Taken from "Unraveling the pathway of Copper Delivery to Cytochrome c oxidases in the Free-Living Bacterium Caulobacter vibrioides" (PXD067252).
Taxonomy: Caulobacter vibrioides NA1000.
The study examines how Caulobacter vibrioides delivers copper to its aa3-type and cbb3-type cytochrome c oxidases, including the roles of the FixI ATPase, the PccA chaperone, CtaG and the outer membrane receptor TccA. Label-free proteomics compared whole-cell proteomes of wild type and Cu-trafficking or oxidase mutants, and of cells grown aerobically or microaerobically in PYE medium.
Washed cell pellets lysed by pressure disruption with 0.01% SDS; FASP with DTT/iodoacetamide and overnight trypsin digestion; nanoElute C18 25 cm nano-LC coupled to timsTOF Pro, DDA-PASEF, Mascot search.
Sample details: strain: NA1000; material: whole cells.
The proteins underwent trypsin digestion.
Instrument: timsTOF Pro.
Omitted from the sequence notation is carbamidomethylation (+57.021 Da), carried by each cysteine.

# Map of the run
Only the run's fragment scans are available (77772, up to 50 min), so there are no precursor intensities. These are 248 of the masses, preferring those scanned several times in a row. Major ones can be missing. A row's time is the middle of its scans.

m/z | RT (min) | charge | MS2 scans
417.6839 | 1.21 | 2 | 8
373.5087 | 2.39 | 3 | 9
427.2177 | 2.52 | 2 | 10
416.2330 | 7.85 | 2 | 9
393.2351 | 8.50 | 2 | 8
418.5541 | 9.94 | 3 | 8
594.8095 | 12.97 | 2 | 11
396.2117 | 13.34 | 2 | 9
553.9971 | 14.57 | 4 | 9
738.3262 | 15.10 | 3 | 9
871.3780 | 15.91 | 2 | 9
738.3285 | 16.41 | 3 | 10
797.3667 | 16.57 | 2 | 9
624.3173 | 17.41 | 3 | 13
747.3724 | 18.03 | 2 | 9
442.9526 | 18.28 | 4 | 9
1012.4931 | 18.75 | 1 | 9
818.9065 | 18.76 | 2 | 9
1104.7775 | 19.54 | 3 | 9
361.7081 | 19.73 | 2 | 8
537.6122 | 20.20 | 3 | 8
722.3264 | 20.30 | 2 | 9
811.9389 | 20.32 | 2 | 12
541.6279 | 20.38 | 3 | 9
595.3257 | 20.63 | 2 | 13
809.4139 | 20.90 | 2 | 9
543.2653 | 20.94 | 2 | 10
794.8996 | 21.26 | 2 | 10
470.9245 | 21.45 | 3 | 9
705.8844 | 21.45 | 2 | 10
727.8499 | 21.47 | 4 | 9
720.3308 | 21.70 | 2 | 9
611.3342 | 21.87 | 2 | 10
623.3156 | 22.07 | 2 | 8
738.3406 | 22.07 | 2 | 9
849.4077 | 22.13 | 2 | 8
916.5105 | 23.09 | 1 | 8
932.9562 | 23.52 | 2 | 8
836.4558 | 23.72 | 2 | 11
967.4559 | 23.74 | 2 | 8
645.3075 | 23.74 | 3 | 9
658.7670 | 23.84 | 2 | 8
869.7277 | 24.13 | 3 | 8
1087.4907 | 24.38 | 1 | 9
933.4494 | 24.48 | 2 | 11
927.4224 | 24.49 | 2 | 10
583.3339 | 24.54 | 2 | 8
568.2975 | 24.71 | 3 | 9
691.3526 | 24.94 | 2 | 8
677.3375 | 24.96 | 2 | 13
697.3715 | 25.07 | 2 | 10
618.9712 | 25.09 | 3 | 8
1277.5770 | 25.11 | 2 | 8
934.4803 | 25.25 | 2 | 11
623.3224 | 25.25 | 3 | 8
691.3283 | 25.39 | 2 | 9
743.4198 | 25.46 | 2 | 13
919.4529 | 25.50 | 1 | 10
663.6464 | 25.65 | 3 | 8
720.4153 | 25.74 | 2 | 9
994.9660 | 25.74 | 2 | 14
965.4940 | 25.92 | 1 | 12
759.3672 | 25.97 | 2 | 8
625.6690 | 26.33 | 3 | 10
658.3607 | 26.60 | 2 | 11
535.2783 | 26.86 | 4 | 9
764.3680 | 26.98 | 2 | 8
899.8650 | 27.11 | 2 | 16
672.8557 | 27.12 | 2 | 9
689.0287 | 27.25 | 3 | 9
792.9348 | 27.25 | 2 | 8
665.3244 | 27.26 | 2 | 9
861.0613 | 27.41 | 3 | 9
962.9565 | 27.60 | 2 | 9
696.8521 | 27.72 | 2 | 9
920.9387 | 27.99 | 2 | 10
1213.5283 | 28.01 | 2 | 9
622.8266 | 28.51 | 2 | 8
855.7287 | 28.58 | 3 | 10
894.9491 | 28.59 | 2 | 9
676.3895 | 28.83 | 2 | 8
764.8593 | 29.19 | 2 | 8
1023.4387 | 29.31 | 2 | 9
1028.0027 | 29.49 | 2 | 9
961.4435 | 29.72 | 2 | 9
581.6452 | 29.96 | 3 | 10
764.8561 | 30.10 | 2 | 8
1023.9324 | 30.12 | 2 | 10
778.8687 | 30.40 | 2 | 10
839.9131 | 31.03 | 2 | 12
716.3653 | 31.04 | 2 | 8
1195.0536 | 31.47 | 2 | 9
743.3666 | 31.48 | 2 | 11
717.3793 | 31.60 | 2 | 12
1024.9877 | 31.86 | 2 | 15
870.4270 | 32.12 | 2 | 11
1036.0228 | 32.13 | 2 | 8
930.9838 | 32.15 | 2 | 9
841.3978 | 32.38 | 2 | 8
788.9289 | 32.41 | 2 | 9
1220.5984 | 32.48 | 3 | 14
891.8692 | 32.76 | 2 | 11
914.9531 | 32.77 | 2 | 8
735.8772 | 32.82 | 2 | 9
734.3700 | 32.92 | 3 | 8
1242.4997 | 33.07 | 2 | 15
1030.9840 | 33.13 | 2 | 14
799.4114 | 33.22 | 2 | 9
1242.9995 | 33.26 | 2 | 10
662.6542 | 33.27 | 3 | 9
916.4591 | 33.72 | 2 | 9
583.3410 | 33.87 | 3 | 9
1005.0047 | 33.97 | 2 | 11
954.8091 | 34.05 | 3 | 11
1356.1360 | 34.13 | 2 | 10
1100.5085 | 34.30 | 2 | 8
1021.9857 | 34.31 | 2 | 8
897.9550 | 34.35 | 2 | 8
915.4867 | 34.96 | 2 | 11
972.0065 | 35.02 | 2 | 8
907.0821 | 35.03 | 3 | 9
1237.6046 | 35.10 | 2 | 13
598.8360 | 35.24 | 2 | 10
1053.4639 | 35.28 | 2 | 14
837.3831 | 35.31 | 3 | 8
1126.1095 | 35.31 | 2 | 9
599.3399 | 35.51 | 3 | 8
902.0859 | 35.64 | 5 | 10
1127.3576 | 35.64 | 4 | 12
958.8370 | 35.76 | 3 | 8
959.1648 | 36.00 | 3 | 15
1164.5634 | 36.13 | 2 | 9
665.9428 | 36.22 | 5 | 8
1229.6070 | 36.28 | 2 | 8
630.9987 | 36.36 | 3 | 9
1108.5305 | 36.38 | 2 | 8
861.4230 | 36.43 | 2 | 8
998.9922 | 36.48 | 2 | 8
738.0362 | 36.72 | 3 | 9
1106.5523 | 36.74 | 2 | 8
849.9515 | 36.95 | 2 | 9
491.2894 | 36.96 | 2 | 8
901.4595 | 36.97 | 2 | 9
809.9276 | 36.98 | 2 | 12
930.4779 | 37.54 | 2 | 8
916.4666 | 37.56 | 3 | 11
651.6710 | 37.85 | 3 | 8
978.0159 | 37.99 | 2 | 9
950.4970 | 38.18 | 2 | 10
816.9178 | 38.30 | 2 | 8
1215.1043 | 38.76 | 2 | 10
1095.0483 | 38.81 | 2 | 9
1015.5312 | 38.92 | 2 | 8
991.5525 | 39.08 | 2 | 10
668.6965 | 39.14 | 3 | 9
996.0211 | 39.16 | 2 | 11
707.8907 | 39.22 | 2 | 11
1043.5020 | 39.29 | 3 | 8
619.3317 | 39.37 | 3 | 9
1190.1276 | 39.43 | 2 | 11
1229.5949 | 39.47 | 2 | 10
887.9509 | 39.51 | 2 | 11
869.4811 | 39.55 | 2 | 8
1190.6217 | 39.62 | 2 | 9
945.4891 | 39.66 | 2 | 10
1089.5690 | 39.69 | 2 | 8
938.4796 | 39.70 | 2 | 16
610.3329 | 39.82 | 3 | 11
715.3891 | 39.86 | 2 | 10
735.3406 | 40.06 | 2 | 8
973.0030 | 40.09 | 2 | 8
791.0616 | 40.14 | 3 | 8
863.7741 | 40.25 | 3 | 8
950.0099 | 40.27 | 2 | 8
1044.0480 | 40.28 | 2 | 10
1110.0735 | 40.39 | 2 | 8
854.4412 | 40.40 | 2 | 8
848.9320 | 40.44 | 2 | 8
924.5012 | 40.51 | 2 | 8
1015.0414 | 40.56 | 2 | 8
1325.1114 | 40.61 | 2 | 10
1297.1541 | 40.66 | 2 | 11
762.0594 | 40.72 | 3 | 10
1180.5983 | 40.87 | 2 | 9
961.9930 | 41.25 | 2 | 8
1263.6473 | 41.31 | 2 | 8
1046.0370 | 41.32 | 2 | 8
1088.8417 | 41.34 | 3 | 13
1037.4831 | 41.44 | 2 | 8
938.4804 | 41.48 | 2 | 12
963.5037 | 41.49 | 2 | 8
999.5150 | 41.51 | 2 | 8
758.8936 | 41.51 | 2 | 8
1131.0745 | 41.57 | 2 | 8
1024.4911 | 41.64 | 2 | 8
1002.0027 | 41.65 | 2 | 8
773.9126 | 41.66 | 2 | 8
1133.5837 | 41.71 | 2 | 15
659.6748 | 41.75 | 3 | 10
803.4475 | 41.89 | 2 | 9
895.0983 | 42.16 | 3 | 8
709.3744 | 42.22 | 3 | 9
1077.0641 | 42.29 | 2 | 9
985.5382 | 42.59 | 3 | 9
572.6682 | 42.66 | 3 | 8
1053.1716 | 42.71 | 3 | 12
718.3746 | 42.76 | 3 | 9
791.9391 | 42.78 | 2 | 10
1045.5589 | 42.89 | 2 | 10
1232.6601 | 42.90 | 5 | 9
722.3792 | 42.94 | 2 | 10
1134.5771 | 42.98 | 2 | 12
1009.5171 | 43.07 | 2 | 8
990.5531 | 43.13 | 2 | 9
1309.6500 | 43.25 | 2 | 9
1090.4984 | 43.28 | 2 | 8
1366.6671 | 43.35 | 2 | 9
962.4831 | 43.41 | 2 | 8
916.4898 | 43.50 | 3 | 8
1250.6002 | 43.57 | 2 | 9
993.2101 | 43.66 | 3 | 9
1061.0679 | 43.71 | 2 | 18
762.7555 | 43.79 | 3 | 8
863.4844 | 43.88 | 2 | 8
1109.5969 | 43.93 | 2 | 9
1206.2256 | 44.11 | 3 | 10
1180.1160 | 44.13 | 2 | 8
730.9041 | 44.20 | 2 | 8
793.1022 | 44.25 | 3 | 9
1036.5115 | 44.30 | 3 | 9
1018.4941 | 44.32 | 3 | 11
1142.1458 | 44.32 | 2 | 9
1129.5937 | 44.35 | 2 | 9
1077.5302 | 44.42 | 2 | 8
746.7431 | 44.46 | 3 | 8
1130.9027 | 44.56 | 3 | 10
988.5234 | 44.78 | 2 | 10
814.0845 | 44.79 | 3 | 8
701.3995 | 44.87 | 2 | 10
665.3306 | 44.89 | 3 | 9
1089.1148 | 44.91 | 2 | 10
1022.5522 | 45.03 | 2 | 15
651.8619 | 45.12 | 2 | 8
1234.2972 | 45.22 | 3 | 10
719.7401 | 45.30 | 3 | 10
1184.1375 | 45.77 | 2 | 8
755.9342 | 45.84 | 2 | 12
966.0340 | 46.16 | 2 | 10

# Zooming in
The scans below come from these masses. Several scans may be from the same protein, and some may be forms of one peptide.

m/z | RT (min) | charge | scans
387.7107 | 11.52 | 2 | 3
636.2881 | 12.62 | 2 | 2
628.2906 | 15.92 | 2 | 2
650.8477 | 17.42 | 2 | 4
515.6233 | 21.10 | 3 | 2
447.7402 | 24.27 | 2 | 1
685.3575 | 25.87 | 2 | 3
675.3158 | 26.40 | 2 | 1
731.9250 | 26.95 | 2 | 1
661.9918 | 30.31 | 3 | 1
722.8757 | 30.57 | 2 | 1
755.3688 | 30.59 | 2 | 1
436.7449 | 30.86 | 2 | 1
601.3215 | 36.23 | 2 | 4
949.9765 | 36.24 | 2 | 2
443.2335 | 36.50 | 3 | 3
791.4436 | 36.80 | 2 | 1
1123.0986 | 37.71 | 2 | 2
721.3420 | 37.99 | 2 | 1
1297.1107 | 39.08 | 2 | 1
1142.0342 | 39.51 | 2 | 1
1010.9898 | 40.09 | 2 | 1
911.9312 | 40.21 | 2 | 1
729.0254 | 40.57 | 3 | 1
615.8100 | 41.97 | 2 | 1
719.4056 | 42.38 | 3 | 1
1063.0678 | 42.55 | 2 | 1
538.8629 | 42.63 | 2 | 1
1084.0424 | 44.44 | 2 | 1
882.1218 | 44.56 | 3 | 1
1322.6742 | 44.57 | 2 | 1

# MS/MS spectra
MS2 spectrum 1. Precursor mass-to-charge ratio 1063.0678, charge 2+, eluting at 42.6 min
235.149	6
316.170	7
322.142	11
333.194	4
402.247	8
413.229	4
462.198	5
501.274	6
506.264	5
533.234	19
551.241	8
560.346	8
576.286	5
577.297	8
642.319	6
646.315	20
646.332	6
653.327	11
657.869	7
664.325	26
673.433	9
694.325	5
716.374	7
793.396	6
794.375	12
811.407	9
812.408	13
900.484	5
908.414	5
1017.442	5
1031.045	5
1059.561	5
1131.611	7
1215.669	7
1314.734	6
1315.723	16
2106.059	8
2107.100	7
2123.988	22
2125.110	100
Proposed peptide: SAYASALFPVGESATIGVAVSK (probable, 90%)
Assigned peaks:
ion	m/z
b3	322.142
b5-H2O	462.198
b6-H2O	533.234
b6	551.241
y6	560.346
b7-H2O	646.315
y14^2	657.869
b7	664.325
y7	673.433
b8-H2O	793.396
b8	811.407
y14	1314.734

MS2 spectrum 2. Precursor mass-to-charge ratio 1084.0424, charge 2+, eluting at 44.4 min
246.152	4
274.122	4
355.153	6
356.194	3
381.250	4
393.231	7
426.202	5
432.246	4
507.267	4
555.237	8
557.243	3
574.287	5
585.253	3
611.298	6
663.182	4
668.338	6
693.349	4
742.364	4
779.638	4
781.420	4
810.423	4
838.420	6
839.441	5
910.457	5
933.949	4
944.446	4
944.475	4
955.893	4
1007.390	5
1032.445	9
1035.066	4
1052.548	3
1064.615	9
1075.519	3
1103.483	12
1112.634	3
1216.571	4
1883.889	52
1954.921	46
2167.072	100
Proposed peptide: LVAPEQEALIAEYEAM[Oxidation]FAR (secure, 99%)
Assigned peaks:
ion	m/z
b4	381.250
APEQ internal	426.202
PEQEA internal	555.237
y5	611.298
y8	1032.445
prec-NH3^2	1075.519
y9	1103.483
y10	1216.571
y16	1883.889
y17	1954.921
prec	2167.072

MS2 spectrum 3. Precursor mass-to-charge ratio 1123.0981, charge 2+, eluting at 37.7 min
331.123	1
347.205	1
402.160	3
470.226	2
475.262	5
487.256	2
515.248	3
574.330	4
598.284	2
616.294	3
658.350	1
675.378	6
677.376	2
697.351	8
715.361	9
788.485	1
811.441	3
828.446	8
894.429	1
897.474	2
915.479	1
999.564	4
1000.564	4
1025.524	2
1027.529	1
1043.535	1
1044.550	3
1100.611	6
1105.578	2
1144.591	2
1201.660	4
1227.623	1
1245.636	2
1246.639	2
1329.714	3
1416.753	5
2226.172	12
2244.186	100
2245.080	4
Proposed peptide: no peptide assigned
A peptide near this m/z would explain some peaks: AGGTDITVLSQTTPNITVQTAR (2+), giving y3 347.205, b5 402.160, y4 475.262, b6 515.248, y5 574.330, b7 616.294, y6 675.378, b8 715.361, b9 828.446, b10 915.479, y9 999.564, b11 1043.535, y10 1100.611, b12 1144.591, y11 1201.660, b13 1245.636, y12 1329.714, y13 1416.753

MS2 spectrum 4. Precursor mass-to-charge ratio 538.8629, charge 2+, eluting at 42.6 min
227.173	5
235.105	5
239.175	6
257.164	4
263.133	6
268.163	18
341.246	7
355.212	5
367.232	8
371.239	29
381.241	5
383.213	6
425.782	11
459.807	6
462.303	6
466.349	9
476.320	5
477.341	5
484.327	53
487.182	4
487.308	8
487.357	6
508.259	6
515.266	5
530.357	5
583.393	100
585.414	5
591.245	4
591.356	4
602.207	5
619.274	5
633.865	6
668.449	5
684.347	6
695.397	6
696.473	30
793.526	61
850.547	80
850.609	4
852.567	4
Proposed peptide: LLGPIVLPVR (secure, 99%)
Assigned peaks:
ion	m/z
b2	227.173
y2-NH3	257.164
LGP internal	268.163
GPIV internal	367.232
y3	371.239
y8^2	425.782
b5-H2O	476.320
y4	484.327
prec-NH3^2	530.357
y5	583.393
y6	696.473
y7	793.526
y8	850.547

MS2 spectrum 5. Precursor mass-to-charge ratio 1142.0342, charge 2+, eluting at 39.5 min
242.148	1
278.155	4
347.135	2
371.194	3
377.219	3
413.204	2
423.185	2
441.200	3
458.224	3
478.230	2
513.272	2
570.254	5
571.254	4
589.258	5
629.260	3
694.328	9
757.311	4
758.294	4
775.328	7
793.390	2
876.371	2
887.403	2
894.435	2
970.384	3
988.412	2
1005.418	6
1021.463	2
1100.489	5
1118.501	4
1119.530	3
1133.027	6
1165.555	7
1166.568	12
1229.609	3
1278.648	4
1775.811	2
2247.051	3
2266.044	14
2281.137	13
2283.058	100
Proposed peptide: QLESMGETELPSSTVGEMVMK (secure, 99%)
Assigned peaks:
ion	m/z
b2	242.148
y2	278.155
b3	371.194
y3	377.219
b4-NH3	441.200
b4	458.224
b5-H2O	571.254
b5	589.258
b6-NH3	629.260
y6	694.328
b7-H2O	757.311
b7-NH3	758.294
b7	775.328
y7	793.390
b8	876.371
y8	894.435
b9-NH3	988.412
b9	1005.418
y19^2	1021.463
b10-H2O	1100.489
b10	1118.501
prec-H2O^2	1133.027
y11	1165.555
y12	1278.648
b17	1775.811
prec	2283.058

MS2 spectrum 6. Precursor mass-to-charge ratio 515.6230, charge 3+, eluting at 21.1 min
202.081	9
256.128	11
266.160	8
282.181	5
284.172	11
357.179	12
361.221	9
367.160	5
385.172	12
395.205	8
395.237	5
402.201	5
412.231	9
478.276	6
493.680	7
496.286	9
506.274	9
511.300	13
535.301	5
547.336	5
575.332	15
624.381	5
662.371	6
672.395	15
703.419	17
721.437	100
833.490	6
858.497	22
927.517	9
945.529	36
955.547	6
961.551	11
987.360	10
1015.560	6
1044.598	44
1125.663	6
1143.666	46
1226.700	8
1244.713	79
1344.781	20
Proposed peptide: SNVTVVSHPLVQHK (secure, 99%)
Assigned peaks:
ion	m/z
b2	202.081
y2-H2O	266.160
y2	284.172
y6^2	361.221
b4-NH3	385.172
y3-NH3	395.205
b4	402.201
y3	412.231
LVQH internal	478.276
y4	511.300
PLVQH internal	575.332
y5	624.381
y12^2	672.395
y6	721.437
y7	858.497
y8-H2O	927.517
y8	945.529
y9	1044.598
y10-H2O	1125.663
y10	1143.666
y11-H2O	1226.700
y11	1244.713

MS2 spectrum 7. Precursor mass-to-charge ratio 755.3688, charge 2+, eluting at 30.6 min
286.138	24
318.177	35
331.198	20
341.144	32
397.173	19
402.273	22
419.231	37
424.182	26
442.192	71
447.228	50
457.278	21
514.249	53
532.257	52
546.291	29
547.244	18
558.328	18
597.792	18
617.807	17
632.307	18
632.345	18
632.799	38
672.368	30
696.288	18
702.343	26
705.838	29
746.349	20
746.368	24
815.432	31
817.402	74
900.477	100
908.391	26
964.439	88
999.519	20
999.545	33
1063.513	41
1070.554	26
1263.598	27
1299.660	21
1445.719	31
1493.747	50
Proposed peptide: VFAEVM[Oxidation]ADNDAALK (secure, 99%)
Assigned peaks:
ion	m/z
b3	318.177
y4	402.273
a4	419.231
b4	447.228
y10^2	532.257
b5	546.291
y12^2	632.307
y13^2	705.838
b7-H2O	746.349
y7	746.368
y8	817.402
y9	964.439
y10-CH4SO	999.519
y10	1063.513
y12	1263.598

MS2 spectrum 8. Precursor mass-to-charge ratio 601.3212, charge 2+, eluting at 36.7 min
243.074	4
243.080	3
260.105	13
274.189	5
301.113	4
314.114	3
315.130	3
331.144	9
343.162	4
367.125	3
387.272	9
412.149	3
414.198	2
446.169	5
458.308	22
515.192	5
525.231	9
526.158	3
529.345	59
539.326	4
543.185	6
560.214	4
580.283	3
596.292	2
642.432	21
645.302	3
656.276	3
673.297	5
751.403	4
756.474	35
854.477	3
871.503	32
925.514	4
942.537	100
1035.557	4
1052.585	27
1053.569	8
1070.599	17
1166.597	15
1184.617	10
Proposed peptide: MQADNLAALVR (secure, 99%)
Assigned peaks:
ion	m/z
b2-NH3	243.080
b2	260.105
y2	274.189
ADN internal	301.113
b3-NH3	314.114
QAD internal	315.130
b3	331.144
DNL internal	343.162
y3	387.272
ADNL internal	414.198
b4	446.169
y4	458.308
y5	529.345
b5-NH3	543.185
b5	560.214
y6	642.432
a6	645.302
b6-NH3	656.276
b6	673.297
y7	756.474
y8-NH3	854.477
y8	871.503
y9-NH3	925.514
y9	942.537
y10-H2O	1052.585
y10-NH3	1053.569
y10	1070.599

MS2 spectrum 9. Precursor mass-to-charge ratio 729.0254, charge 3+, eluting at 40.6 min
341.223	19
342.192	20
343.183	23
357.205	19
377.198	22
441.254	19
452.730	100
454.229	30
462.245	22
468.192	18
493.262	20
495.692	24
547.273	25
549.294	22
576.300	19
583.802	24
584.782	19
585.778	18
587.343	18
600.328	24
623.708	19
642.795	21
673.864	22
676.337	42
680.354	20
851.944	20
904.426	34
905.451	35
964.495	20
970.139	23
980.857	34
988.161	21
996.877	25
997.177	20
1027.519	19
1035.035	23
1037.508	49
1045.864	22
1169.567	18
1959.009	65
Proposed peptide: MPIVM[Oxidation]ITGHGDIPMAVEAMR (probable, 90%)
Assigned peaks:
ion	m/z
y3	377.198
b4	441.254
y8^2	452.730
b11^2	584.782
y6	676.337
y8	904.426
y19^2	1027.519

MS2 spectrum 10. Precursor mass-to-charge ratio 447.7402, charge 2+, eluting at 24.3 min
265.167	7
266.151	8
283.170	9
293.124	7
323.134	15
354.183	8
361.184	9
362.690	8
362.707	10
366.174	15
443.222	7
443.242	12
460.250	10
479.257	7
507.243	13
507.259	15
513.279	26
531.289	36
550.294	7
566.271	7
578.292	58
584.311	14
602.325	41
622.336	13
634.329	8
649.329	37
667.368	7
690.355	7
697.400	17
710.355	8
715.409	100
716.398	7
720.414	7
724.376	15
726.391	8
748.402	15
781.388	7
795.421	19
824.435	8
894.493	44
Proposed peptide: not identified

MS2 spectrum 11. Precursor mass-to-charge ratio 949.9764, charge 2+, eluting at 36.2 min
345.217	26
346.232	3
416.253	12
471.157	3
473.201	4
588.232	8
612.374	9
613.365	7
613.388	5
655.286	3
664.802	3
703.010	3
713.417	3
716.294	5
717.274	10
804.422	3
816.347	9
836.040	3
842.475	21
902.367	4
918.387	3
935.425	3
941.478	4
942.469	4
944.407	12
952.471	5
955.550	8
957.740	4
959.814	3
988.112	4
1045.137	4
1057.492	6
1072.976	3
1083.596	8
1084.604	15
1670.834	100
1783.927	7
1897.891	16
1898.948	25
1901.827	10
Proposed peptide: DLPM[Oxidation]DEVQIETPVAPTK (secure, 99%)
Assigned peaks:
ion	m/z
y3	345.217
y4	416.253
b4	473.201
b5	588.232
y6	612.374
y7	713.417
PM[Oxidation]DEVQ internal	716.294
b6	717.274
b7	816.347
y8	842.475
prec-NH3^2	941.478
b8	944.407
y9	955.550
b9	1057.492
y10	1083.596
y15	1670.834
y16	1783.927
prec	1898.948

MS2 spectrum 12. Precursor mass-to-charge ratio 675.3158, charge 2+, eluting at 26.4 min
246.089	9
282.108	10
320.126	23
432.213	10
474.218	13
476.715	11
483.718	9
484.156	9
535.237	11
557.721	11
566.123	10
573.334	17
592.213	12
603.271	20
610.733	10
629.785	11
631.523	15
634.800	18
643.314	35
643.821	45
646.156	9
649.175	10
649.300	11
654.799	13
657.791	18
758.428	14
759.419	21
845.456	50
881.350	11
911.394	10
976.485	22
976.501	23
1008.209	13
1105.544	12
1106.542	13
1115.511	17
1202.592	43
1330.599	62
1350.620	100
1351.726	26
Proposed peptide: M[Oxidation]PEMSGQDLVAR (secure, 99%)
Assigned peaks:
ion	m/z
y5	573.334
b5	592.213
prec-CH4SO^2	643.314
prec-CH4SO^2 13C	643.821
y7	758.428
y8	845.456
y9	976.485
y10	1105.544
y10 13C	1106.542
y11	1202.592

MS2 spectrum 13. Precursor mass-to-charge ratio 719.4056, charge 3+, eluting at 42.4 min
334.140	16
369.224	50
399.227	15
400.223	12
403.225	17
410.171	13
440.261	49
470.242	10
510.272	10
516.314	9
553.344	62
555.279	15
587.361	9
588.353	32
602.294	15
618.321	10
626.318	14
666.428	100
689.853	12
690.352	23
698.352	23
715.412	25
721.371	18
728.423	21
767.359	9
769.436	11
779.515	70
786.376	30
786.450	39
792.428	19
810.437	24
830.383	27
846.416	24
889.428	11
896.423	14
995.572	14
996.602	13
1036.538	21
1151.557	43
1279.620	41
Proposed peptide: unknown
A peptide near this m/z would explain some peaks: VDAVISHNSIDQVILIAPPR (3+), giving y3 369.224, y4 440.261, y5 553.344, y6 666.428, y7 779.515, b10 1036.538, b12 1279.620

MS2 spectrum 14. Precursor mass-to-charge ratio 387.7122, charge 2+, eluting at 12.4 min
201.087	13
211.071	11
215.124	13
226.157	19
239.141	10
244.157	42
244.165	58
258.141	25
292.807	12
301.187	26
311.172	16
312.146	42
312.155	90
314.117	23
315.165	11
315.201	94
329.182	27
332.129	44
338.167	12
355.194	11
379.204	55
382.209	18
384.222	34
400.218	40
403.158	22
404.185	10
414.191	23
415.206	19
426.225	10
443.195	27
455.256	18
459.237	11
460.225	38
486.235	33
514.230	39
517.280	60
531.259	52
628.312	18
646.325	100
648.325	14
Proposed peptide: no reliable match

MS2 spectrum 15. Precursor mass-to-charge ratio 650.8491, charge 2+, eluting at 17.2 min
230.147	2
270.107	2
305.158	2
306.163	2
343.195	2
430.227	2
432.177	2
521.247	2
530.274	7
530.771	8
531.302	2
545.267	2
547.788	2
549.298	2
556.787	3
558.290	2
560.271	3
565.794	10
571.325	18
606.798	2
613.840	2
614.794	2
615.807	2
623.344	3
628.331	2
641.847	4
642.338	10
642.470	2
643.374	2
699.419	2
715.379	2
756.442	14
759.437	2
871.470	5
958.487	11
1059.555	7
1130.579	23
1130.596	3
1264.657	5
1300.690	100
Proposed peptide: no reliable match

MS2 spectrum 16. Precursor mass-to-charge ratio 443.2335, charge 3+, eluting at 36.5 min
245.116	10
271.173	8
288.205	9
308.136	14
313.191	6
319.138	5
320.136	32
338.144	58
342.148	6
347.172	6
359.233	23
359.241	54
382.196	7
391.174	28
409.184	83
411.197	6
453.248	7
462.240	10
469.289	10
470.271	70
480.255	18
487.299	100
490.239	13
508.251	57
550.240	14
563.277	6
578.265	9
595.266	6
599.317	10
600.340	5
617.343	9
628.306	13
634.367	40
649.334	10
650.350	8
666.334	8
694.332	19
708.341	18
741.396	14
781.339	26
Proposed peptide: EAHAVWFQALR (secure, 99%)
Assigned peaks:
ion	m/z
y2-NH3	271.173
y2	288.205
b3-H2O	320.136
b3	338.144
FQA internal	347.172
y3	359.241
b4-H2O	391.174
b4	409.184
y4-H2O	469.289
y4-NH3	470.271
a5	480.255
y4	487.299
b5-H2O	490.239
b5	508.251
y5-NH3	617.343
y5	634.367
a6	666.334
b6	694.332

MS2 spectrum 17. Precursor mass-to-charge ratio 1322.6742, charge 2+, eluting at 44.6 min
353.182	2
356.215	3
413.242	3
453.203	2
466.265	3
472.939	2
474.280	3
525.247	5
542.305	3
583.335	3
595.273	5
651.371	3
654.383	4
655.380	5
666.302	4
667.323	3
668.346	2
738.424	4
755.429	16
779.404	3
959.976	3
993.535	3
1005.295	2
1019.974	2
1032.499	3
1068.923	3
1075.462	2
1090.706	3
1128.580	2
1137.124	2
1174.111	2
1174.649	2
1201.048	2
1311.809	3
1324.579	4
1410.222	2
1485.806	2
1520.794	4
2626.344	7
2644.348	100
Proposed peptide: VQIEIATPTGDPETSIGGVLAAADYR (uncertain, 60%)
Assigned peaks:
ion	m/z
y3	453.203
b5	583.335
y5	595.273
b6	654.383
b7	755.429
y7	779.404
b10-NH3	993.535

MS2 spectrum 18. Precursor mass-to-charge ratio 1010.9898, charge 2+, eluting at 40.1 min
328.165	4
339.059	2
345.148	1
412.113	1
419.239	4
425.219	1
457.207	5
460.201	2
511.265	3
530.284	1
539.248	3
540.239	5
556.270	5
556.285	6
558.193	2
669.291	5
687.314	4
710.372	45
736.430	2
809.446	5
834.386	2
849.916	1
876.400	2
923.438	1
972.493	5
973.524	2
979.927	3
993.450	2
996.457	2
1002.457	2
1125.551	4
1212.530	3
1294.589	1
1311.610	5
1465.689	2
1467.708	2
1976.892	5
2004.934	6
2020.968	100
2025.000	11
Proposed peptide: DINNVMFSQYVPGHPFR (secure, 99%)
Assigned peaks:
ion	m/z
y3	419.239
b4	457.207
b5-NH3	539.248
b5	556.270
b6-H2O	669.291
b6	687.314
y6	710.372
y7	809.446
b7	834.386
y8	972.493
prec-NH3^2	1002.457
b10	1212.530
b11-NH3	1294.589
b11	1311.610
b13	1465.689
prec	2020.968

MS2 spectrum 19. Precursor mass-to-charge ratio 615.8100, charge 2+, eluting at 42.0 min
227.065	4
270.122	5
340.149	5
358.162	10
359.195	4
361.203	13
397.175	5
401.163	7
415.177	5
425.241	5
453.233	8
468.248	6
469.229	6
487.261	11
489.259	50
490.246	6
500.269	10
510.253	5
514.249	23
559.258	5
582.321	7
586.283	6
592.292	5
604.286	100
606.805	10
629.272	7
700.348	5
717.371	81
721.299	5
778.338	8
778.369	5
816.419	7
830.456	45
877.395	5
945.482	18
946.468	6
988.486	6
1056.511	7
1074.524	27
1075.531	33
Proposed peptide: GVEDLLDQWR (secure, 99%)
Assigned peaks:
ion	m/z
EDL-H2O internal	340.149
EDL internal	358.162
y2	361.203
y3	489.259
b5	514.249
y4	604.286
prec-H2O^2	606.805
y5-NH3	700.348
y5	717.371
y6	830.456
y7	945.482
b9	1056.511
y8	1074.524
y8 13C	1075.531

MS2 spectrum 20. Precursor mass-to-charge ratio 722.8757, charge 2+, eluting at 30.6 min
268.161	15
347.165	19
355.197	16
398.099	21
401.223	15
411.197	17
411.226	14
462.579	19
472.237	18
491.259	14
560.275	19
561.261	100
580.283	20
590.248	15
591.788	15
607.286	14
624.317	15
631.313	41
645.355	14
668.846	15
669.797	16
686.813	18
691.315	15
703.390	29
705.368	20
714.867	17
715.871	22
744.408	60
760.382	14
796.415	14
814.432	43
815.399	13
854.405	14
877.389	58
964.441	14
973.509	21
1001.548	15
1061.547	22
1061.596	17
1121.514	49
Proposed peptide: not identified

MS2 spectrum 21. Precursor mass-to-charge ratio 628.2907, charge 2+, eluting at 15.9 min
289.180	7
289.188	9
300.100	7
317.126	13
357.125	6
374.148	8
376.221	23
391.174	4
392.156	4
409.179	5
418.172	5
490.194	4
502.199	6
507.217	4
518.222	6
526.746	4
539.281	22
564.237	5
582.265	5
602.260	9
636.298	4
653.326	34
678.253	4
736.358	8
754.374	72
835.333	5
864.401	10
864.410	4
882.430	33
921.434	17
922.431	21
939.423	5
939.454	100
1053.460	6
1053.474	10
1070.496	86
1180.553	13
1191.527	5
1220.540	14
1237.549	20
Proposed peptide: GQMGQTNYSAAK (secure, 99%)
Assigned peaks:
ion	m/z
y3	289.188
b3-NH3	300.100
b3	317.126
b4-NH3	357.125
b4	374.148
y4	376.221
b5	502.199
QTNY internal	507.217
y10-H2O^2	526.746
y5	539.281
y6-NH3	636.298
y6	653.326
y7-H2O	736.358
y7	754.374
y8-H2O	864.410
y8	882.430
y9-H2O	921.434
y9-NH3	922.431
y9	939.454
y10-NH3	1053.474
y10	1070.496
y11-H2O	1180.553

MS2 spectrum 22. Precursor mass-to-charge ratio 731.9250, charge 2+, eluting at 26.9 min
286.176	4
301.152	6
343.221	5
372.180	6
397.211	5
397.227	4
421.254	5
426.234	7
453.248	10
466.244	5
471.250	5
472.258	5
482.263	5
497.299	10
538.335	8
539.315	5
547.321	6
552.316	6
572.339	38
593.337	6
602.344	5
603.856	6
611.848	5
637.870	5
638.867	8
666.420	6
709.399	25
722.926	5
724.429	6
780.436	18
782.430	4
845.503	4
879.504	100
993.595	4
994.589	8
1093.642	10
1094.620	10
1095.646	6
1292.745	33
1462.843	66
Proposed peptide: AVAQTIVAHGTLGPK (secure, 99%)
Assigned peaks:
ion	m/z
AQT internal	301.152
IVAH internal	421.254
b5-H2O	453.248
y11^2	547.321
y6	572.339
y12-H2O^2	602.344
y13-H2O^2	637.870
y7	709.399
y8	780.436
y9	879.504
y11	1093.642
prec	1462.843

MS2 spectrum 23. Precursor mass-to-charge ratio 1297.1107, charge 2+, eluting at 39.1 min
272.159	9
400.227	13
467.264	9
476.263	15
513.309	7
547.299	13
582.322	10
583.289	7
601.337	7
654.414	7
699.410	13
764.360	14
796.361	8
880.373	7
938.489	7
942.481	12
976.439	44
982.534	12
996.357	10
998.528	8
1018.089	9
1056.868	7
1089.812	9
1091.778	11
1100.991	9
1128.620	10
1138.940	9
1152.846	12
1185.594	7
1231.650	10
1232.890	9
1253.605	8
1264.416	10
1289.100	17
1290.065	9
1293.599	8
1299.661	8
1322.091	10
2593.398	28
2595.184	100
Proposed peptide: QSIALSVMTGGSNASGGVPDGCAPGFR (probable, 90%)
Assigned peaks:
ion	m/z
b4	400.227
y4	476.263
b5	513.309
y5	547.299
b6-H2O	582.322
b7	699.410
y7	764.360
y9	976.439
b14-H2O	1299.661

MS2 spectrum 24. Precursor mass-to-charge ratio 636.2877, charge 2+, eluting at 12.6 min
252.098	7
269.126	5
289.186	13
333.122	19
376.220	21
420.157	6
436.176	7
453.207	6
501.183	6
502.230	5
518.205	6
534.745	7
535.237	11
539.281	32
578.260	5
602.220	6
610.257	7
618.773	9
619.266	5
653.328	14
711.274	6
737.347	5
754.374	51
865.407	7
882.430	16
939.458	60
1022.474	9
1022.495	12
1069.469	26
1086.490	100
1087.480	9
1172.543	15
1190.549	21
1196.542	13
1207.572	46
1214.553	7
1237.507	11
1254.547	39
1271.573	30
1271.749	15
Relative to scan 21, this peptide measures about 15.99 Da heavier. Recurring here: that scan's y3, y4, y5, y6, y7, y8 and y9. Shifted by that mass: that scan's b3 to 333.122, b5 to 518.205, y10 to 1086.490.
Proposed peptide: GQM[Oxidation]GQTNYSAAK (secure, 99%)
Assigned peaks:
ion	m/z
b3-CH4SO	269.126
y3	289.186
b3	333.122
y4	376.220
b5-NH3	501.183
b5	518.205
y10-H2O^2	534.745
y10-NH3^2	535.237
y5	539.281
b6-NH3	602.220
y6	653.328
y7-NH3	737.347
y7	754.374
y8-NH3	865.407
y8	882.430
y9	939.458
y10-CH4SO	1022.495
y10-NH3	1069.469
y10	1086.490
y11-H2O	1196.542
y11	1214.553
prec	1271.573

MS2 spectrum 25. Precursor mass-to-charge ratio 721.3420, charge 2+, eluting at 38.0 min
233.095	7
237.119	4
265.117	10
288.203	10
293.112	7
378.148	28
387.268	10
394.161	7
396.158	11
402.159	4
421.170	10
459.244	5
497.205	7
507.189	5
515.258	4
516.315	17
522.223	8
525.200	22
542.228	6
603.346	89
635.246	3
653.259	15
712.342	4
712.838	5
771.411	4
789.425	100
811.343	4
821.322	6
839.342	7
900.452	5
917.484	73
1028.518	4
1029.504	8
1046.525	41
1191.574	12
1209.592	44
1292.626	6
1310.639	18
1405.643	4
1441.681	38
Proposed peptide: MTYEQWSEVIR (secure, 99%)
Assigned peaks:
ion	m/z
b2	233.095
TY internal	265.117
y2	288.203
YE internal	293.112
b3-H2O	378.148
y3	387.268
TYE internal	394.161
b3	396.158
YEQ internal	421.170
y7^2	459.244
a4	497.205
b4-H2O	507.189
y8-NH3^2	515.258
y4	516.315
b4	525.200
y5	603.346
b5-H2O	635.246
b5	653.259
prec-H2O^2	712.342
prec-NH3^2	712.838
y6-H2O	771.411
y6	789.425
a6	811.343
b6-H2O	821.322
b6	839.342
y7-NH3	900.452
y7	917.484
y8-H2O	1028.518
y8-NH3	1029.504
y8	1046.525
y9-H2O	1191.574
y9	1209.592
y10-H2O	1292.626
y10	1310.639
prec	1441.681

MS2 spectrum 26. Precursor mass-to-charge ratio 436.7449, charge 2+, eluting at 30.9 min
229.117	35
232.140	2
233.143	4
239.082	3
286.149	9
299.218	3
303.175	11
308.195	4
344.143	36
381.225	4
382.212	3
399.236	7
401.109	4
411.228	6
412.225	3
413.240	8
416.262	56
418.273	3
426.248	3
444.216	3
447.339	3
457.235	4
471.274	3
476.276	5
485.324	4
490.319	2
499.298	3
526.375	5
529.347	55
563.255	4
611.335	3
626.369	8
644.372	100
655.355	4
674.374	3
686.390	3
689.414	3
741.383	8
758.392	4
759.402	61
Proposed peptide: LDDLLAGR (secure, 99%)
Assigned peaks:
ion	m/z
b2	229.117
y2	232.140
y3-NH3	286.149
y3	303.175
b3	344.143
y4-NH3	399.236
DLLA internal	413.240
y4	416.262
b4	457.235
y5	529.347
y6-H2O	626.369
y6	644.372
y7-H2O	741.383
y7	759.402

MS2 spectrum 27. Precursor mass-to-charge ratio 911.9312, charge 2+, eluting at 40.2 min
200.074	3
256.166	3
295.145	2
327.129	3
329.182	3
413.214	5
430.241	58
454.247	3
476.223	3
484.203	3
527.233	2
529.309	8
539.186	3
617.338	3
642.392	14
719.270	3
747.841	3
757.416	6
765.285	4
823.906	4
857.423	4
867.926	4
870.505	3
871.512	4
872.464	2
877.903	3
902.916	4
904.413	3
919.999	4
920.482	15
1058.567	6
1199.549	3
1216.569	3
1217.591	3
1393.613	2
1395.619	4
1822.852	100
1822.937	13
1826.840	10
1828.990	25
Proposed peptide: TGLGM[Oxidation]CEGMLDLVPSAR (secure, 99%)
Assigned peaks:
ion	m/z
b4	329.182
y4-NH3	413.214
y4	430.241
y5	529.309
y6	642.392
y13^2	747.841
y7	757.416
b7	765.285
y8	870.505
prec-H2O^2	902.916
y10	1058.567
b13	1393.613
prec	1822.852

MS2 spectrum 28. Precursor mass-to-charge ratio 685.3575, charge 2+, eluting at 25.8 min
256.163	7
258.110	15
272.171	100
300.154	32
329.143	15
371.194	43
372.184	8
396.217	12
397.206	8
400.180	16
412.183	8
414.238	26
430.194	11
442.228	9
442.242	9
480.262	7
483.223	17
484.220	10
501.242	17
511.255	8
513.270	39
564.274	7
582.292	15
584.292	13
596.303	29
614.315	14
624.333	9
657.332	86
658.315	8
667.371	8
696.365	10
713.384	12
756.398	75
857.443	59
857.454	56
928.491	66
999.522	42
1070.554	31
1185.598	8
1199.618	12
Proposed peptide: LADAAATVGVNDPR (secure, 99%)
Assigned peaks:
ion	m/z
ADA internal	258.110
y2	272.171
b3	300.154
VND internal	329.143
b4	371.194
a5	414.238
b5	442.228
y4-H2O	483.223
y4-NH3	484.220
y4	501.242
b6	513.270
y5-H2O	582.292
y12-H2O^2	584.292
b7-H2O	596.303
b7	614.315
y6	657.332
b8	713.384
y7	756.398
y8	857.443
y9	928.491
y10	999.522
y11	1070.554
y12	1185.598

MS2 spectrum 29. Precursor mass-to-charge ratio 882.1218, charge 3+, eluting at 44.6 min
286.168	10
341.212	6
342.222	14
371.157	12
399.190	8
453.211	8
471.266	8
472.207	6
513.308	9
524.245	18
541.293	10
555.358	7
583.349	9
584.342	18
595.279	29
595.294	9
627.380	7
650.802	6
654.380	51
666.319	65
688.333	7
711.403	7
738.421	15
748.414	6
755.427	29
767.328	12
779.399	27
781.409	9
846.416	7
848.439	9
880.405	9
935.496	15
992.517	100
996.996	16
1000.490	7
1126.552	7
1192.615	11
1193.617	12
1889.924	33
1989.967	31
Proposed peptide: VQIEIATPTGDPETSIGGVLAAADYR (secure, 99%)
Assigned peaks:
ion	m/z
b3	341.212
PTGD internal	371.157
y3	453.211
y4	524.245
b5	583.349
y5	595.279
b6	654.380
y6	666.319
b7	755.427
y7	779.399
y17^2	846.416
y9	935.496
y10	992.517
y12	1192.615
y12 13C	1193.617
y19	1889.924

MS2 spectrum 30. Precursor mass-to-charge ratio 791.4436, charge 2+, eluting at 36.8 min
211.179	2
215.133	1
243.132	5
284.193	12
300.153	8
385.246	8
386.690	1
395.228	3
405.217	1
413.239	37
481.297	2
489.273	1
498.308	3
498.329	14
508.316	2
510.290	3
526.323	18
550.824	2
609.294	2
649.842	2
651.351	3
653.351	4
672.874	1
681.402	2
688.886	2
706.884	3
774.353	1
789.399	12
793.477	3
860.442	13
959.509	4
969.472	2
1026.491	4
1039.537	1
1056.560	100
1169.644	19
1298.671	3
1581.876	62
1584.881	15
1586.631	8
Proposed peptide: GLIEIPVAHYQSVR (secure, 99%)
Assigned peaks:
ion	m/z
IE internal	243.132
b3	284.193
a4	385.246
b4-H2O	395.228
b4	413.239
y4	489.273
a5	498.329
b5-H2O	508.316
b5	526.323
y11^2	649.842
y6	789.399
b8	793.477
y7	860.442
y8	959.509
y9-NH3	1039.537
y9	1056.560
y10	1169.644
y11	1298.671
prec	1581.876

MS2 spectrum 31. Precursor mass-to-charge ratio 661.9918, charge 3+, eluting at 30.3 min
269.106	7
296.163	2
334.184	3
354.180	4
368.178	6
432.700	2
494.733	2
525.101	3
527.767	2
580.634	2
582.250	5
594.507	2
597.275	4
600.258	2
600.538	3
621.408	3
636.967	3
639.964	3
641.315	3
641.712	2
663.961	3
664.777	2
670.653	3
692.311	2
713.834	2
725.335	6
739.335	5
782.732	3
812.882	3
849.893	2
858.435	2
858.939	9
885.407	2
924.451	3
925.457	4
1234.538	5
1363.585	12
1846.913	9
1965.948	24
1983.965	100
Proposed peptide: HMVAASHENGEAELFLTK (probable, 90%)
Assigned peaks:
ion	m/z
b2	269.106
b3	368.178
b11^2	582.250
b6	597.275
y5	621.408
y16^2	858.435
b12	1234.538
b13	1363.585
y17	1846.913
prec	1983.965

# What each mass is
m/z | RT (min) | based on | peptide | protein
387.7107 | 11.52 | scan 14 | unknown | -
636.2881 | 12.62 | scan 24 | GQM[Oxidation]GQTNYSAAK | Acetoacetyl-CoA reductase (A0A0H3C629)
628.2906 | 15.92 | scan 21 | GQMGQTNYSAAK | Acetoacetyl-CoA reductase (A0A0H3C629)
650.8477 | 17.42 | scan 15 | unknown | -
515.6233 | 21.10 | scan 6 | SNVTVVSHPLVQHK | upp
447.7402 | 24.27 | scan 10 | unknown | -
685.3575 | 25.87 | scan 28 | LADAAATVGVNDPR | FkbM methyltransferase family protein (A0A0H3C7G3)
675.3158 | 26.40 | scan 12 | M[Oxidation]PEMSGQDLVAR | fixJ
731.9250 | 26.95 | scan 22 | AVAQTIVAHGTLGPK | Aminotransferase domain protein (A0A0H3CAN4)
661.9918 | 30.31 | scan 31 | HMVAASHENGEAELFLTK | FkbM methyltransferase family protein (A0A0H3C7G3)
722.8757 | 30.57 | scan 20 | unknown | -
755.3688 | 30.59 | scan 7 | VFAEVM[Oxidation]ADNDAALK | Acetyltransferase (A0A0H3C9M8)
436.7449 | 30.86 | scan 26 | LDDLLAGR | FkbM methyltransferase family protein (A0A0H3C7G3)
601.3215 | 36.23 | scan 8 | MQADNLAALVR | fixJ
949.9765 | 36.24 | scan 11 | DLPM[Oxidation]DEVQIETPVAPTK | upp
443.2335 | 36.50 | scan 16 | EAHAVWFQALR | Acetyltransferase (A0A0H3C9M8)
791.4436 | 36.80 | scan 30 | GLIEIPVAHYQSVR | FkbM methyltransferase family protein (A0A0H3C7G3)
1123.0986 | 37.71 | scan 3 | unknown | -
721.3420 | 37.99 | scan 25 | MTYEQWSEVIR | Acetoacetyl-CoA reductase (A0A0H3C629)
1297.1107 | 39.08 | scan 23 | QSIALSVMTGGSNASGGVPDGCAPGFR | Uncharacterized protein (A0A0H3C3U6)
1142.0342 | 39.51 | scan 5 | QLESMGETELPSSTVGEMVMK | nrdR
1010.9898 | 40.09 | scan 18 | DINNVMFSQYVPGHPFR | FkbM methyltransferase family protein (A0A0H3C7G3)
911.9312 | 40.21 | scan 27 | TGLGM[Oxidation]CEGMLDLVPSAR | upp
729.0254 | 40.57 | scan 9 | MPIVM[Oxidation]ITGHGDIPMAVEAMR | fixJ
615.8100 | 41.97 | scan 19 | GVEDLLDQWR | FkbM methyltransferase family protein (A0A0H3C7G3)
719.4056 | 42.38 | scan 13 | unknown | -
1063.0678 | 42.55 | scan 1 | SAYASALFPVGESATIGVAVSK | Uncharacterized protein (A0A0H3C3U6)
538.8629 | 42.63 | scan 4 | LLGPIVLPVR | Penicillin acylase (A0A0H3C741)
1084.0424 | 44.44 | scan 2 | LVAPEQEALIAEYEAM[Oxidation]FAR | ThiJ/PfpI family (A0A0H3C9E3)
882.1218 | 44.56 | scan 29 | VQIEIATPTGDPETSIGGVLAAADYR | ThiJ/PfpI family (A0A0H3C9E3)
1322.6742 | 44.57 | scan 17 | VQIEIATPTGDPETSIGGVLAAADYR (uncertain) | ThiJ/PfpI family (A0A0H3C9E3), if the peptide is right

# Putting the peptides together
- Scans 1 and 23: 2 peptides of Uncharacterized protein (CCNA_00484, A0A0H3C3U6). These scans cover residues 113-134 and 179-205 of its 233 residues.
- Scans 2 and 29: 2 peptides of ThiJ/PfpI family (CCNA_02264, A0A0H3C9E3). These scans cover residues 30-55 and 169-187 of its 191 residues. Scan 17 may belong here too.
- Scans 6, 11 and 27: 3 peptides of Uracil phosphoribosyltransferase (upp, B8GYP3). These scans cover residues 2-15, 47-63 and 80-96 of its 209 residues.
- Scans 7 and 16: 2 peptides of Acetyltransferase (CCNA_01531, A0A0H3C9M8). These scans cover residues 37-47 and 116-129 of its 184 residues.
- Scans 8, 9 and 12: 3 peptides of Two-component response regulator FixJ (fixJ, A0A0H3C6K9). These scans cover residues 58-69, 77-96 and 184-194 of its 202 residues.
- Scans 18, 19, 26, 28, 30 and 31: 6 peptides of FkbM methyltransferase family protein (CCNA_01165, A0A0H3C7G3). These scans cover residues 69-86, 119-126, 610-623, 647-660, 687-696 and 781-797 of its 812 residues.
- Scans 21, 24 and 25: 2 peptides of Acetoacetyl-CoA reductase (CCNA_00545, A0A0H3C629). These scans cover residues 94-104 and 140-151 of its 240 residues.